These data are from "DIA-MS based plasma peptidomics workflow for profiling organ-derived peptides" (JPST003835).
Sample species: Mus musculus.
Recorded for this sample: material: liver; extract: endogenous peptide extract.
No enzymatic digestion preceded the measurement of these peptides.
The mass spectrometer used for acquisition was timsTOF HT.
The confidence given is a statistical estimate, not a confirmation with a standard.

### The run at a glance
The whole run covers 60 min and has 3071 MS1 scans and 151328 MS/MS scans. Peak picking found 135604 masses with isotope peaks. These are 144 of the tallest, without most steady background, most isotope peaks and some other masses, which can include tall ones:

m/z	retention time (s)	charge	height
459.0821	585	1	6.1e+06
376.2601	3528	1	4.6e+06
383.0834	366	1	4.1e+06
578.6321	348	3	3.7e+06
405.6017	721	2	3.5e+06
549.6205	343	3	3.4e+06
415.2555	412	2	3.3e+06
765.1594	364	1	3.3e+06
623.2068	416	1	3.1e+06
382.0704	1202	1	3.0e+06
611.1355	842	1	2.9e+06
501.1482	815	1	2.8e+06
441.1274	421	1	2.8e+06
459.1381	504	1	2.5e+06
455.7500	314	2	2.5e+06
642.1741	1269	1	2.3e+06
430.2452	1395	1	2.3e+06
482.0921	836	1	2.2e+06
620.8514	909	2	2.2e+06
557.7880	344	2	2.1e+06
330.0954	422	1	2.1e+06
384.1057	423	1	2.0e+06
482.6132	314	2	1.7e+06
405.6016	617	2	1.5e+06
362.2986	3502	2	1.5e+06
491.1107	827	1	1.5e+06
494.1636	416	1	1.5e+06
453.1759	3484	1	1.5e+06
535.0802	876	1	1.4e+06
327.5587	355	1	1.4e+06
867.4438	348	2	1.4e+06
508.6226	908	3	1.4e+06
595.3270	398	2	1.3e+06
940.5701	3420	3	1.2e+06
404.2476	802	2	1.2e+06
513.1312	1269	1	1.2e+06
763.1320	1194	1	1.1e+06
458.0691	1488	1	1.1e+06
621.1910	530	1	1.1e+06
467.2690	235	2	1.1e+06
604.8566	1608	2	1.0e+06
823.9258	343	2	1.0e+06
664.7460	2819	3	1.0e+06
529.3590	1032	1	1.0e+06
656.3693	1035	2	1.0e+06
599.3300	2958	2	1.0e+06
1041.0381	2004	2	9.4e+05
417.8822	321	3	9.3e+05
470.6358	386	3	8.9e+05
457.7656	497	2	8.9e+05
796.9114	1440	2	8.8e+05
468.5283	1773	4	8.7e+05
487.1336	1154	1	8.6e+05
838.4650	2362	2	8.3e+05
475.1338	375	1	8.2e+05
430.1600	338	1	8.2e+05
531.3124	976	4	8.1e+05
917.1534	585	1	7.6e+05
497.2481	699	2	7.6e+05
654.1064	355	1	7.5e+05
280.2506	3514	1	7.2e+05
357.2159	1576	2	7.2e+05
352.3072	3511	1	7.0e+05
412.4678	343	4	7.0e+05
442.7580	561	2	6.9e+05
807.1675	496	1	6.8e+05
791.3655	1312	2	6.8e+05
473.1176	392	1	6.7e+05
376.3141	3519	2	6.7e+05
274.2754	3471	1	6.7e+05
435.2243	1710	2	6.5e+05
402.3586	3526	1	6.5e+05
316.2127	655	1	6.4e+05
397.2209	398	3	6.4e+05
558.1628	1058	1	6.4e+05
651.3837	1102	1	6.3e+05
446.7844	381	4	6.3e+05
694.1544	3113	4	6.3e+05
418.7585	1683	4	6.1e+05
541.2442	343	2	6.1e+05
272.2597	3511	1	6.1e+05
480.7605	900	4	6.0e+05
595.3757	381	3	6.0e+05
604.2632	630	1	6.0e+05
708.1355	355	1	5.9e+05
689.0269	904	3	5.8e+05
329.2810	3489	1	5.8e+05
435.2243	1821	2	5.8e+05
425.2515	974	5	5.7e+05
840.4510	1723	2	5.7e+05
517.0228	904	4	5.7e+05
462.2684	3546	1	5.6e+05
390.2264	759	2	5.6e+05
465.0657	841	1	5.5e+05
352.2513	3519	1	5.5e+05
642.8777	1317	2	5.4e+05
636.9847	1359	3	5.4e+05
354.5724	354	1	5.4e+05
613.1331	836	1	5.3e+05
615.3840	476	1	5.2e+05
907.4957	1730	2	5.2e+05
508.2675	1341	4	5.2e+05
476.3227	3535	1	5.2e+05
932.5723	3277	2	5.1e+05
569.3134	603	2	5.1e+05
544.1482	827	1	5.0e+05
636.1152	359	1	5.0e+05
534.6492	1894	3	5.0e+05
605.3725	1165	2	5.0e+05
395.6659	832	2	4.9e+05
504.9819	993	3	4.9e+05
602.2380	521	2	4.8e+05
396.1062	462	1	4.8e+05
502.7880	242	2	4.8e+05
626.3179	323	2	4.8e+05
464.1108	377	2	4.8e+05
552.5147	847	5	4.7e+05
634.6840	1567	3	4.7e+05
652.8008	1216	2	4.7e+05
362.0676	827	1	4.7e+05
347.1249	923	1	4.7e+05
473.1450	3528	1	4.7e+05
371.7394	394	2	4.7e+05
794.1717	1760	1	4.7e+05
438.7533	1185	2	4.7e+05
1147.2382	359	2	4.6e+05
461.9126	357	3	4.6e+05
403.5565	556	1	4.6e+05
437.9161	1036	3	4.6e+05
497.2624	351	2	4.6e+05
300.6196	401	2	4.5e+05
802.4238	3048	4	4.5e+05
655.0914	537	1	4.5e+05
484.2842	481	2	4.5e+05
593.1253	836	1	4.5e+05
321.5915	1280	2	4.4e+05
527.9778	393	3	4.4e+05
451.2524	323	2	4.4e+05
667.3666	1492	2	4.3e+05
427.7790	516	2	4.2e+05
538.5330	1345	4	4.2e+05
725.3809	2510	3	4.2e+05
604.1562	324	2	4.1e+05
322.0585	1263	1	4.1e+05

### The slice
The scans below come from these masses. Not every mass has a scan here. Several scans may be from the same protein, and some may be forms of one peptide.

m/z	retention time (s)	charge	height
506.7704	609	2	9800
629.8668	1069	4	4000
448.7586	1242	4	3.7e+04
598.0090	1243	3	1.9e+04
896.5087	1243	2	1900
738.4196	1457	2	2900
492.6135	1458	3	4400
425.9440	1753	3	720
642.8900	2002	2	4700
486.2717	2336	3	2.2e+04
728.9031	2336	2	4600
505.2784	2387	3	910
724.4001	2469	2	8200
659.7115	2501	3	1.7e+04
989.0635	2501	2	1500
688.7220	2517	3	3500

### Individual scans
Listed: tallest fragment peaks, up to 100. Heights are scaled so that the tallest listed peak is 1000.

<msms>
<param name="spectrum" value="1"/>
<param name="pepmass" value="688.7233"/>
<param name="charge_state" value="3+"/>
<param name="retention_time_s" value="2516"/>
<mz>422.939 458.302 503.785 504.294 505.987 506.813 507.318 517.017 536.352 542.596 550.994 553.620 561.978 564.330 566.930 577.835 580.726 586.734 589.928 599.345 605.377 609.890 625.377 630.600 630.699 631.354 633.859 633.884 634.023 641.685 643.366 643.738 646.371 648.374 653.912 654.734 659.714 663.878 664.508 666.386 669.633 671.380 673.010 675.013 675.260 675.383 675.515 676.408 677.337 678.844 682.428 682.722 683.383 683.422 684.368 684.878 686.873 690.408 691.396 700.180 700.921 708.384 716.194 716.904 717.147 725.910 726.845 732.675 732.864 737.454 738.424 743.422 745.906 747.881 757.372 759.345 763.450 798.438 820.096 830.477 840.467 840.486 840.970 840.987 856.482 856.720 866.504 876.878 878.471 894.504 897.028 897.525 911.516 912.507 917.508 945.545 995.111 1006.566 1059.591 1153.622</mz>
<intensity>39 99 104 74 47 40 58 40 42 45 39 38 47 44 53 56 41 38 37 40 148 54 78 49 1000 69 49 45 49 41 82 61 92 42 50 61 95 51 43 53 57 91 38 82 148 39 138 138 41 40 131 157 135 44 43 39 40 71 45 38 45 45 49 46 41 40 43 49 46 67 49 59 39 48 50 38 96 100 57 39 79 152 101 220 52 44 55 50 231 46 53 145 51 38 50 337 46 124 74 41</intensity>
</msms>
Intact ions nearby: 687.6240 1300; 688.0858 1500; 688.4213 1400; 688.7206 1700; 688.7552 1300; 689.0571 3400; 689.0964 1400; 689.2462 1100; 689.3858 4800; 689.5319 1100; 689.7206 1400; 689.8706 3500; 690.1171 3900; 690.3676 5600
Identified fragments:
y4	458.302
y5 +F	605.377
y6 +A	676.408
y7 +S	763.450
y8 +D	878.471
y9 +K	1006.566
y9²⁺	503.785
y10 +F	1153.622
y11²⁺ +L	633.859
y12²⁺ +L	690.408
y15²⁺ +GKD	840.486
y16²⁺ +L	897.028
y17²⁺ +P	945.545
y17³⁺	630.699
y18³⁺ +S	659.714
b8	798.438
b9 +L	911.516
b9-NH3	894.504
parent-H2O³⁺	682.722
y15²⁺ iso1	840.987
Putative peptide: SSPLGKDLLFKDSAFGLLR [high, 99%]
From: Serotransferrin (Tf, Q921I1)

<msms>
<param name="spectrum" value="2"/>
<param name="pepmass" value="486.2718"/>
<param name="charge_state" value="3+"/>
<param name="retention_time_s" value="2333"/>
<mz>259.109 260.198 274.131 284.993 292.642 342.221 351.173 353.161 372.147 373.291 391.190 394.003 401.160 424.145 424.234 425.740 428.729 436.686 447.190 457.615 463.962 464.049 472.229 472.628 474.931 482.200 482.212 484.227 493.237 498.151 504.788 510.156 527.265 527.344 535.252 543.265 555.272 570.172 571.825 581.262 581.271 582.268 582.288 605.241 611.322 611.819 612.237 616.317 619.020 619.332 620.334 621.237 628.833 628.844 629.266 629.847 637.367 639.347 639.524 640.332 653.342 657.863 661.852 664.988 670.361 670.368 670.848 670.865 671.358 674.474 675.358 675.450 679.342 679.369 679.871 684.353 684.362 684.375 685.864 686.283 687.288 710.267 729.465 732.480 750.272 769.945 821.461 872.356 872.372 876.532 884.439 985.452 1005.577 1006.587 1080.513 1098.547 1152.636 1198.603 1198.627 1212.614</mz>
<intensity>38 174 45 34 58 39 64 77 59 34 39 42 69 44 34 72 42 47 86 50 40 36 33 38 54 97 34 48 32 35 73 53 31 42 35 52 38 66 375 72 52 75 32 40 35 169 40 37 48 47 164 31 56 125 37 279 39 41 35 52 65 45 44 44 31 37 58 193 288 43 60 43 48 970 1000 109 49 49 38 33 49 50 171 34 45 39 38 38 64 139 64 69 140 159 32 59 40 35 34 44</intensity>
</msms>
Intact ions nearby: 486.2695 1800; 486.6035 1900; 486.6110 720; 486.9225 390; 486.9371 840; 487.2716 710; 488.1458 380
Identified fragments:
y2 +LK	260.198
y6	729.465
y7 +F	876.532
y8 +E	1005.577
y9²⁺ +H	571.825
y10²⁺ +N	628.844
y11²⁺ +T	679.369
b5	581.271
y10-NH3²⁺	620.334
y11-H2O²⁺	670.361
y11-NH3²⁺	670.848
internal TNHE	482.200
y11²⁺ iso1	679.871
y8 iso1	1006.587
Putative peptide: VTNHEFGWLLLK [high, 99%]
From: Carboxylesterase 3A (Ces3a, Q63880) (or a close relative)

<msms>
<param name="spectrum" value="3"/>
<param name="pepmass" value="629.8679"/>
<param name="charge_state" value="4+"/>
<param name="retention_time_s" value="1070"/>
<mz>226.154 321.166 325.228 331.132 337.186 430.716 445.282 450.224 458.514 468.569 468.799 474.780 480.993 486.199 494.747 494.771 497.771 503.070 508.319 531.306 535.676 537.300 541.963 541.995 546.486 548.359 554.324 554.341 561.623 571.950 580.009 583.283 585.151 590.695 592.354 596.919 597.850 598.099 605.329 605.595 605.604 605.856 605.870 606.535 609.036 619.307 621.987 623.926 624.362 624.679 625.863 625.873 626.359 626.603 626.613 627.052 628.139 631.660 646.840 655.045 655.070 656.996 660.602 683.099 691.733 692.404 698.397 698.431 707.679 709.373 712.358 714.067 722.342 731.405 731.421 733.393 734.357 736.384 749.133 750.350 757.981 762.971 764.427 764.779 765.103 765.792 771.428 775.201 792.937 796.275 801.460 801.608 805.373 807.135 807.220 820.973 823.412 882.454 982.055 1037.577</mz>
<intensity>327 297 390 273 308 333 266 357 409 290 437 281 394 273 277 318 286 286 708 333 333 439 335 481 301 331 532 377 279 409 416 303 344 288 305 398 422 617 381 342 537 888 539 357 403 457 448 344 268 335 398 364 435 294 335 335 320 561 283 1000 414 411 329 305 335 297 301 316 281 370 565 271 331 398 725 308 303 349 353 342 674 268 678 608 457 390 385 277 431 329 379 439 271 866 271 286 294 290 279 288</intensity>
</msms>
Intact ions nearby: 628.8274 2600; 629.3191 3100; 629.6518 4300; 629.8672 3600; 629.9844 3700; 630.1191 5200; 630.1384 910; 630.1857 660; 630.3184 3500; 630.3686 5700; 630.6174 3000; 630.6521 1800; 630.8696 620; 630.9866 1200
Identified fragments:
y14³⁺	508.319
y18²⁺	982.055
y18³⁺	655.045
y20³⁺ +TQ	731.421
y21³⁺ +V	764.427
y22³⁺ +K	807.135
y22⁴⁺	605.604
b2 +PK	226.154
b3 +V	325.228
b5 +TQ	554.324
b9²⁺	497.771
y19-NH3²⁺	1037.577
b5-NH3	537.300
y22⁴⁺ iso1	605.856
Putative peptide: PKVTQPEVDTPLGRVRGRQVGVK [low, 60%]
From: Carboxylesterase 3A (Ces3a, Q63880), if the peptide is right

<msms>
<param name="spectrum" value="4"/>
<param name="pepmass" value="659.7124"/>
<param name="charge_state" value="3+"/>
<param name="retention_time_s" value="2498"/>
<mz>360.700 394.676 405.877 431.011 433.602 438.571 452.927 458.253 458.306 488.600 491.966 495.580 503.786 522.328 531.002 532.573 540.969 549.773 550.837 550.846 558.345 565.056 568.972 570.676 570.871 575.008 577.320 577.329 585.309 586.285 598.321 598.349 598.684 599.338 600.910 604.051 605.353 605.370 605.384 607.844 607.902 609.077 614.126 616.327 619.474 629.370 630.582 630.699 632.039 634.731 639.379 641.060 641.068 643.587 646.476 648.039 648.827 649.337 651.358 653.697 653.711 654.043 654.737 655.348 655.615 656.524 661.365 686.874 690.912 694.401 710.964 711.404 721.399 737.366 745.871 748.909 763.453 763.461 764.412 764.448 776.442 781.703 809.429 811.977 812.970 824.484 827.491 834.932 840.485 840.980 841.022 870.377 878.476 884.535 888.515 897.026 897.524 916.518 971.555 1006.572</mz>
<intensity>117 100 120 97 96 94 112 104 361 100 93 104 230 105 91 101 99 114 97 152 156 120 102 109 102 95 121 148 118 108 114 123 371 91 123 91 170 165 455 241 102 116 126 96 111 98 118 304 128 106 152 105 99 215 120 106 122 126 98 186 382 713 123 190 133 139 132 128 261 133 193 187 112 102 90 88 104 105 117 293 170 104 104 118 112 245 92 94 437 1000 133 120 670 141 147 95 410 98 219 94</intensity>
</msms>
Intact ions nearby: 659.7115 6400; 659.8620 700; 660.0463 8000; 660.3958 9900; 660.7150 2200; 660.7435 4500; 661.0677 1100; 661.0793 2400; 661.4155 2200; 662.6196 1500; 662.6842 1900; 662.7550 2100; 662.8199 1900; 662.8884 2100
Against scan 1, this peptide measures about 87.03 Da lighter. Shared peaks include that scan's y5, y7, y8, y9, y9²⁺, y15²⁺, y16²⁺ and y17³⁺. Moved by the same mass: that scan's b8 to 711.404 (b7 here), b9 to 824.484 (b8 here).
Identified fragments:
y4	458.306
y5 +F	605.370
y7 +SA	763.453
y8 +D	878.476
y9 +K	1006.572
y9²⁺	503.786
y10²⁺ +F	577.320
y14²⁺	811.977
y15²⁺ +G	840.485
y16²⁺ +L	897.026
y16³⁺	598.349
y17³⁺ +P	630.699
b6	598.321
b7 +L	711.404
b8 +L	824.484
b9 +F	971.555
b11²⁺ +KD	607.844
b12²⁺ +S	651.358
b13²⁺ +A	686.874
y16-NH3²⁺	888.515
b11-NH3²⁺	599.338
parent-H2O³⁺	653.711
parent-NH3³⁺	654.043
Putative peptide: SPLGKDLLFKDSAFGLLR [high, 99%]
From: Serotransferrin (Tf, Q921I1)

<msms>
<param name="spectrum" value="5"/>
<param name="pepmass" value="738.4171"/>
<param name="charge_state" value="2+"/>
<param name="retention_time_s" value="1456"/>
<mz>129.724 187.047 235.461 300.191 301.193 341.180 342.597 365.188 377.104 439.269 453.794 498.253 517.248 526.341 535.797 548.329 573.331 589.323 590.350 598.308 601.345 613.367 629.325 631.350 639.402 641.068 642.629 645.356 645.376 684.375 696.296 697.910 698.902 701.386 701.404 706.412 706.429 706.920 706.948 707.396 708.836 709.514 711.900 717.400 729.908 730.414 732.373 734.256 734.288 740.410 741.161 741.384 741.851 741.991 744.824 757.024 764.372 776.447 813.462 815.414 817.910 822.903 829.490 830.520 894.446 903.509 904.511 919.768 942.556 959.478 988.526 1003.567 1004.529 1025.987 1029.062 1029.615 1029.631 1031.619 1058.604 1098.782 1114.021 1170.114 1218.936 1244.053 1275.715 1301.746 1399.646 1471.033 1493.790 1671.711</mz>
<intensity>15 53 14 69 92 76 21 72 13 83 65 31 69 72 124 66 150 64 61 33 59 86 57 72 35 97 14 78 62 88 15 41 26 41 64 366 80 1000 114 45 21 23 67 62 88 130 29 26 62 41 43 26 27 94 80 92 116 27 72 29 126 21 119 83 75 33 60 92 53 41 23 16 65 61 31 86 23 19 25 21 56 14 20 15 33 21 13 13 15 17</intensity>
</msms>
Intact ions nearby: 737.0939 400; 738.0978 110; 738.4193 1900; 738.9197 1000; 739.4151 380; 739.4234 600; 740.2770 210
Identified fragments:
y5	573.331
y6 +Q	701.386
y7 +K	829.490
y8 +L	942.556
y9 +S	1029.615
y11²⁺ +LM(ox)	645.356
b3 +SVL	300.191
b8	903.509
b9 +T	1004.529
y6-NH3	684.375
b6-H2O	629.325
parent-CH4SO²⁺	706.412
parent-NH3²⁺	729.908
parent-NH3²⁺ iso1	730.414
Putative peptide: SVLM(ox)SLKQTPLSR [high, 99%]
From: Clathrin light chain B (Cltb, Q6IRU5)

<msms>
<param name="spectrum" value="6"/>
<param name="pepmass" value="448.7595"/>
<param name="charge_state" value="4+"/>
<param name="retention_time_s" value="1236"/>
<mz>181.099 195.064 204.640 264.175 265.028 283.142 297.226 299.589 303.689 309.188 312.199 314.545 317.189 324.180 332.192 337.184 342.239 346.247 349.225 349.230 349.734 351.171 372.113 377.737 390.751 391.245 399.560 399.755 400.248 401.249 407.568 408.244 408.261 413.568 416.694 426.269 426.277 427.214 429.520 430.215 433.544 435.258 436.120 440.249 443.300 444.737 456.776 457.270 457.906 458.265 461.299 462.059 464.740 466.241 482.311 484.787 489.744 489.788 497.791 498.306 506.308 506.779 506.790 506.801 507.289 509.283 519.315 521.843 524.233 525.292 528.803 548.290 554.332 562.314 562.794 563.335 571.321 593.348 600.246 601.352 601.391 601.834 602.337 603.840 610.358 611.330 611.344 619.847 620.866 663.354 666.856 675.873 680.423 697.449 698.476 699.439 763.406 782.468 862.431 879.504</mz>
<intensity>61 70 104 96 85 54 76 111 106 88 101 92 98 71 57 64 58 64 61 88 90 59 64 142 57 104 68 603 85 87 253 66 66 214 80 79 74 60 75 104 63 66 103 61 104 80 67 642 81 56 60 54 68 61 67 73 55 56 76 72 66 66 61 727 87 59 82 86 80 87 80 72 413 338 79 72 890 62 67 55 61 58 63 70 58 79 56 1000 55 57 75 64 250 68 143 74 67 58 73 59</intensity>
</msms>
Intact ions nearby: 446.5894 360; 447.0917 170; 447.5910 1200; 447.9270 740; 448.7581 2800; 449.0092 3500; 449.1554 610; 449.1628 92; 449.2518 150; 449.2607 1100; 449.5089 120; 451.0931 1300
Identified fragments:
y6	697.449
y6²⁺	349.225
y7²⁺ +T	399.755
y8²⁺ +D	457.270
y9²⁺ +V	506.801
y10²⁺ +E	571.321
y11²⁺ +P	619.847
y11³⁺	413.568
b4	426.269
b5 +Q	554.332
b8 +PEV	879.504
b8²⁺	440.249
b10²⁺ +DT	548.290
y6-NH3	680.423
y7-H2O²⁺	390.751
y9-H2O²⁺	497.791
y10-H2O²⁺	562.314
y11-NH3²⁺	611.330
b4-H2O	408.261
b6-H2O²⁺	317.189
b7-NH3	763.406
a3	297.226
Putative peptide: PKVTQPEVDTPLGRVR [fairly high, 90%]
From: Carboxylesterase 3A (Ces3a, Q63880)

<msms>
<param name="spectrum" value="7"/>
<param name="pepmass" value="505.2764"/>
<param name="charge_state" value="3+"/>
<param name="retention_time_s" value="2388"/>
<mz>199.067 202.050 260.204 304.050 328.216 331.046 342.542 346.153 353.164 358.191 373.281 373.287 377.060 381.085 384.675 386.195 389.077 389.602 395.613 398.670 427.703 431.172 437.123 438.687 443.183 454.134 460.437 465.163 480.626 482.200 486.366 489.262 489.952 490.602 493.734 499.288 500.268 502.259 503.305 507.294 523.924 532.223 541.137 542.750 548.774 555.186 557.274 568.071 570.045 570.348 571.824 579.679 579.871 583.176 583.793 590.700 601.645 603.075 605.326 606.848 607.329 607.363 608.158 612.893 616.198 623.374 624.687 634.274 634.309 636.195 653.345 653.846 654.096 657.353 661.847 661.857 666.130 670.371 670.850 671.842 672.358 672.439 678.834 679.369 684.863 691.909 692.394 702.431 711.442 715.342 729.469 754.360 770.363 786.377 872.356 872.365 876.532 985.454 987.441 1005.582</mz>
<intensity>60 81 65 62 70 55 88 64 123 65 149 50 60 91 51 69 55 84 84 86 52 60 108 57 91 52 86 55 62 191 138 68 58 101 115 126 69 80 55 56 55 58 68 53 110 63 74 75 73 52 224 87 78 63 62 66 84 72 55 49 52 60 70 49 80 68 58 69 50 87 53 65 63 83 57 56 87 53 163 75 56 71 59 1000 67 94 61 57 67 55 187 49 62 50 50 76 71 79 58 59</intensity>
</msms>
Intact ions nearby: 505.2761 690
Against scan 2, this peptide measures about 57.01 Da heavier. The peaks in common include that scan's y6, y7, y8, y9²⁺ and y11²⁺.
Identified fragments:
y3 +LLK	373.281
y4 +L	486.366
y5 +W	672.439
y6 +G	729.469
y7 +F	876.532
y8 +E	1005.582
y9²⁺ +H	571.824
y11²⁺ +TN	679.369
y5-NH3²⁺	328.216
y11-H2O²⁺	670.371
y11-NH3²⁺	670.850
b7-NH3²⁺	384.675
internal TNHE	482.200
Putative peptide: GVTNHEFGWLLLK [high, 99%]
From: Carboxylesterase 3A (Ces3a, Q63880) (or a close relative)

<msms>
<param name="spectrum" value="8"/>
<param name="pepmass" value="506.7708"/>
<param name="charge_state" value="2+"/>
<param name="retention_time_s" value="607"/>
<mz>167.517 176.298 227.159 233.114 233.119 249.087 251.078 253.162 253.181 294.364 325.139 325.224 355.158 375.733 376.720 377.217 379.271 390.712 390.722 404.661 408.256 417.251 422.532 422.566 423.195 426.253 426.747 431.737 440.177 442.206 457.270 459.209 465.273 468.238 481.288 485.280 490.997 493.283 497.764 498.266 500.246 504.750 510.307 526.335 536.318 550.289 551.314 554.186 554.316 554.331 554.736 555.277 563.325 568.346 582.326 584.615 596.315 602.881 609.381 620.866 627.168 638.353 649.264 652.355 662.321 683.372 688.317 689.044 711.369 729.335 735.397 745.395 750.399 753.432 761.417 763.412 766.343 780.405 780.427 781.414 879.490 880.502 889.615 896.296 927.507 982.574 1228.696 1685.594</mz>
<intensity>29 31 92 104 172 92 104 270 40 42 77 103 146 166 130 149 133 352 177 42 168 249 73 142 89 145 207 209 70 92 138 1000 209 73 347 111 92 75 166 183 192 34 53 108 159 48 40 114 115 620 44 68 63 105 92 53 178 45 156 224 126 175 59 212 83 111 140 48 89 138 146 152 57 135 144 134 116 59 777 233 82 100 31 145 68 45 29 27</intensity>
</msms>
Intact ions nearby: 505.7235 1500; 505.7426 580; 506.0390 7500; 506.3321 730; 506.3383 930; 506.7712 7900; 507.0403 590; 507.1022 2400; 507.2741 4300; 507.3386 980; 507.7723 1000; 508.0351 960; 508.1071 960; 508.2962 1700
Identified fragments:
y2 +VD	233.114
y4 +PE	459.209
y6 +TQ	688.317
b3 +PKV	325.224
b5 +TQ	554.331
b7 +PE	780.427
b8 +V	879.490
b5-H2O	536.318
b8-NH3²⁺	431.737
a5	526.335
parent-H2O²⁺	497.764
parent-H2O²⁺ iso1	498.266
Putative peptide: PKVTQPEVD [fairly high, 90%]
From: Carboxylesterase 3A (Ces3a, Q63880)

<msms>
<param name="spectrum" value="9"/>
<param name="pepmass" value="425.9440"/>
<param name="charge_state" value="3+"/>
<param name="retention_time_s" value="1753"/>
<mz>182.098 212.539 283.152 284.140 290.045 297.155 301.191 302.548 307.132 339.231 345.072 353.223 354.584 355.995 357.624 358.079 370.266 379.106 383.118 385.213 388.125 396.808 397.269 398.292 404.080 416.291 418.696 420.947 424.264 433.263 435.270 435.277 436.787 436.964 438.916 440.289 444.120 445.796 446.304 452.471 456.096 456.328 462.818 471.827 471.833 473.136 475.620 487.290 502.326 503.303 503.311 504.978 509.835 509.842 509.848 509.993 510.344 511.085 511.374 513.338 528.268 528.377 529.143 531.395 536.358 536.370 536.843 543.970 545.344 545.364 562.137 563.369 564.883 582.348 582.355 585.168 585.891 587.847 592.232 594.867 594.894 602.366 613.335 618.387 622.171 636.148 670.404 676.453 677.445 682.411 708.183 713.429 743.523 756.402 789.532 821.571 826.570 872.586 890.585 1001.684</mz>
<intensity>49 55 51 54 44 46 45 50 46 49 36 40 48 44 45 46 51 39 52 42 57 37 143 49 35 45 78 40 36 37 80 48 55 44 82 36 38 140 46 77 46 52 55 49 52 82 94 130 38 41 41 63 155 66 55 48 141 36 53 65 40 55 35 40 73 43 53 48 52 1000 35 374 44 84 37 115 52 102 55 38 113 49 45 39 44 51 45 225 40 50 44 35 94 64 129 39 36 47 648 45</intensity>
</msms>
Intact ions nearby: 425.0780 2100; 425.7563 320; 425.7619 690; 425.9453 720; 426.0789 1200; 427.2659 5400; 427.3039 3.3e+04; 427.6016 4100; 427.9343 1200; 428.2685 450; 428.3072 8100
Identified fragments:
y3 +RLF	435.270
y4 +K	563.369
y5 +L	676.453
y6 +I	789.532
y7 +T	890.585
y7²⁺	445.796
y8²⁺ +K	509.842
y9²⁺ +A	545.364
y10²⁺ +V	594.894
b5	487.290
y7-H2O	872.586
y7-H2O²⁺	436.787
y9-H2O²⁺	536.358
y9-NH3²⁺	536.843
y10-H2O²⁺	585.891
b6-H2O	582.355
internal ILKR	511.374
Putative peptide: SVAKTILKRLF [high, 99%]
From: MOB kinase activator 1A (Mob1a, Q921Y0) (or a close relative)

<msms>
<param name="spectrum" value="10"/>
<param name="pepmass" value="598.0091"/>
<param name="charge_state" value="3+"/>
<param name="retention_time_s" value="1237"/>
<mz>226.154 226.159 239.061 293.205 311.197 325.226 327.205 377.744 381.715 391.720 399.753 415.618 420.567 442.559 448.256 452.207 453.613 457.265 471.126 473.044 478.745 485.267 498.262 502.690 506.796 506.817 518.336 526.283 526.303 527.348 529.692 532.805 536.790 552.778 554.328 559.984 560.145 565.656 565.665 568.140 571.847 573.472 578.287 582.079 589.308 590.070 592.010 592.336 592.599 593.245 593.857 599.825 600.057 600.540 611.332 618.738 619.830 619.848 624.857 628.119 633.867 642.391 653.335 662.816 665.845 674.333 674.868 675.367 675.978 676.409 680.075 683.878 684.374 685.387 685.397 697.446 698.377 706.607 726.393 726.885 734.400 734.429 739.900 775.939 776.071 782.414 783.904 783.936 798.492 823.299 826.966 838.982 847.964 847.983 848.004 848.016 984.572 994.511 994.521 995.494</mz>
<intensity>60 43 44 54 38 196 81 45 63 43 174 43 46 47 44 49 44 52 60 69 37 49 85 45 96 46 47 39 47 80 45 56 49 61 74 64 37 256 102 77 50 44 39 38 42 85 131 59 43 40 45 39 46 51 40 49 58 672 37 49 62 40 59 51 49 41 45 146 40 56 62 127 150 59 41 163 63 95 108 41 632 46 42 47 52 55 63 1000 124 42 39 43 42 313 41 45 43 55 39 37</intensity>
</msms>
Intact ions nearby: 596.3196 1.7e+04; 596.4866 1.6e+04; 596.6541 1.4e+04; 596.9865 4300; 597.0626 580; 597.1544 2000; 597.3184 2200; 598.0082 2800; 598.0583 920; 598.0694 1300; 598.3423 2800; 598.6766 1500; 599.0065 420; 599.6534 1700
The same neutral mass as scan 6, at another charge and at about the same time. The peaks in common include that scan's b5, y6, y7²⁺, y8²⁺, y9²⁺ and y11²⁺.
Identified fragments:
y6	697.446
y7 +T	798.492
y7²⁺	399.753
y8²⁺ +D	457.265
y9²⁺ +V	506.796
y11²⁺ +PE	619.848
y12²⁺ +Q	683.878
y13²⁺ +T	734.400
y14²⁺ +V	783.936
y15²⁺ +K	847.983
y15³⁺	565.656
b2 +PK	226.154
b3 +V	325.226
b5 +TQ	554.328
b9	994.521
y8-H2O²⁺	448.256
y11-NH3²⁺	611.332
y12-H2O²⁺	674.868
y12-NH3²⁺	675.367
y15-H2O²⁺	838.982
b7-H2O²⁺	381.715
parent-H2O³⁺	592.010
parent-NH3³⁺	592.336
y12²⁺ iso1	684.374
Putative peptide: PKVTQPEVDTPLGRVR [high, 99%]
From: Carboxylesterase 3A (Ces3a, Q63880)

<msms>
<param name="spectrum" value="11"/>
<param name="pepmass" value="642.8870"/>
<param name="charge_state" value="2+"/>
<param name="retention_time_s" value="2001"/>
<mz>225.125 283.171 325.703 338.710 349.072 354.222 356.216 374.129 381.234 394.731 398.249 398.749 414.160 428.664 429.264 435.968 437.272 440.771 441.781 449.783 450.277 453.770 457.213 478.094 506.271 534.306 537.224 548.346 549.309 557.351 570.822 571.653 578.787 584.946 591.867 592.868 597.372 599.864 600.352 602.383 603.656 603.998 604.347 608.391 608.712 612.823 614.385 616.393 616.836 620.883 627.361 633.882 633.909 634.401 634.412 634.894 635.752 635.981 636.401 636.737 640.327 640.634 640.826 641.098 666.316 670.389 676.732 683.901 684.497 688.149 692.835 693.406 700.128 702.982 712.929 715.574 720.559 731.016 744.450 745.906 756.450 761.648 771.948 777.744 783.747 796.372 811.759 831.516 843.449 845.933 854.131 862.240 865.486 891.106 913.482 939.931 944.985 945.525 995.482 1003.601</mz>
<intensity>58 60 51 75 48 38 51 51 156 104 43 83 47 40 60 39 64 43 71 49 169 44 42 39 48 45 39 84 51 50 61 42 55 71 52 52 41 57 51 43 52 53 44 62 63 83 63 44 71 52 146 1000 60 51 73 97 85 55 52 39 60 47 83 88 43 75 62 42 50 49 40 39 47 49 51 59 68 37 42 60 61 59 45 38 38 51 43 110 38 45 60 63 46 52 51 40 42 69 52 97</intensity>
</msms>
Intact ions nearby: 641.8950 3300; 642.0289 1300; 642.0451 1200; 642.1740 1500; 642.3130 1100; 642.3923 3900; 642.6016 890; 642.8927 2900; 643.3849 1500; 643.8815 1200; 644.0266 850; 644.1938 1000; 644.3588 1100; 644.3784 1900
Identified fragments: none
Putative peptide: no confident match

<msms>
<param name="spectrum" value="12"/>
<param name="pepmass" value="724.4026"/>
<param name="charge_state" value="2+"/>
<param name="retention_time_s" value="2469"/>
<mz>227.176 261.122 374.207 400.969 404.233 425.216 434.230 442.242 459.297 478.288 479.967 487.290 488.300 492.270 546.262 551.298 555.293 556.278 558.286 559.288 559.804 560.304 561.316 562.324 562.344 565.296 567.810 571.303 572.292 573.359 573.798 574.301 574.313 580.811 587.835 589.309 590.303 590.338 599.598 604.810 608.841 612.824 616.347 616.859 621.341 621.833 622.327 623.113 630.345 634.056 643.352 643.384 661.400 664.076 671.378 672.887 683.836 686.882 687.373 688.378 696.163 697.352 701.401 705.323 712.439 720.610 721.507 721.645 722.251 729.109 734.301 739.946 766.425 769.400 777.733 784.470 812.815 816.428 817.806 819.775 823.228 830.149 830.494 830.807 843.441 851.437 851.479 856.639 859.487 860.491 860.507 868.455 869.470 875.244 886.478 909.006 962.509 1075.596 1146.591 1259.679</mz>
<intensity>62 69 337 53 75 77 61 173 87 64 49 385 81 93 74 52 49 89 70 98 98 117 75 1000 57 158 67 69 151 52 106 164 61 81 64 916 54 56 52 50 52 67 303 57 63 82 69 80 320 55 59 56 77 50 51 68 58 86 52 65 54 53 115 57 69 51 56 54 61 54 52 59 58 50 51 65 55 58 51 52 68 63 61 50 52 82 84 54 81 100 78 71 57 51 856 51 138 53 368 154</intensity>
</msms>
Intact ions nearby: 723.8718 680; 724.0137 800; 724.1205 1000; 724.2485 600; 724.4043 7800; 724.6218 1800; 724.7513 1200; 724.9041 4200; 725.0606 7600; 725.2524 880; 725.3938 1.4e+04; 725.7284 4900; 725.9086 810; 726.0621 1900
Identified fragments:
y5	562.324
y6 +V	661.400
y8 +PT	859.487
b4	442.242
b5 +F	589.309
b8 +PTV	886.478
b9²⁺ +P	492.270
b10 +Y	1146.591
b10²⁺	573.798
b11 +L	1259.679
b11²⁺	630.345
b12²⁺ +L	686.882
b4-NH3	425.216
b5-H2O	571.303
b5-NH3	572.292
b7-H2O	769.400
b8-H2O	868.455
b10-NH3²⁺	565.296
b11-H2O²⁺	621.341
b11-NH3²⁺	621.833
a5	561.316
internal LL	227.176
internal PY	261.122
internal PYL	374.207
internal PYLL	487.290
internal PTVPYL	671.378
Putative peptide: ANKQFPTVPYLLG [high, 99%]
From: Carboxylesterase 3A (Ces3a, Q63880)

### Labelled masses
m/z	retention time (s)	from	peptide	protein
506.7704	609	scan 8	PKVTQPEVD	Ces3a
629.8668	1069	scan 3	PKVTQPEVDTPLGRVRGRQVGVK (uncertain)	Ces3a, if the peptide is right
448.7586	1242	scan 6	PKVTQPEVDTPLGRVR	Ces3a
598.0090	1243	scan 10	PKVTQPEVDTPLGRVR	Ces3a
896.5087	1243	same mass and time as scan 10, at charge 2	PKVTQPEVDTPLGRVR	Ces3a
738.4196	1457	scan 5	SVLM(ox)SLKQTPLSR	Cltb
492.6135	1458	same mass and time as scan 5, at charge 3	SVLM(ox)SLKQTPLSR	Cltb
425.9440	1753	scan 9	SVAKTILKRLF	Mob1a (or a close relative)
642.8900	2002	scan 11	unknown	-
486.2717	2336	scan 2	VTNHEFGWLLLK	Ces3a (or a close relative)
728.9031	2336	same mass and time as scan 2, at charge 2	VTNHEFGWLLLK	Ces3a (or a close relative)
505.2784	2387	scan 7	GVTNHEFGWLLLK	Ces3a (or a close relative)
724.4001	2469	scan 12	ANKQFPTVPYLLG	Ces3a
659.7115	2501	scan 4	SPLGKDLLFKDSAFGLLR	Tf
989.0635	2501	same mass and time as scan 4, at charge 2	SPLGKDLLFKDSAFGLLR	Tf
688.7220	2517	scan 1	SSPLGKDLLFKDSAFGLLR	Tf

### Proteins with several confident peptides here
- Scans 1 and 4: 2 peptides of Serotransferrin (Tf, Q921I1). These scans cover residues 305-323 of its 697 residues.
- Scans 2, 6, 7, 8, 10 and 12: 5 peptides of Carboxylesterase 3A (Ces3a, Q63880). These scans cover residues 32-47 and 330-354 of its 571 residues. 2 of the peptides could also come from a close relative. Scan 3 may belong here too.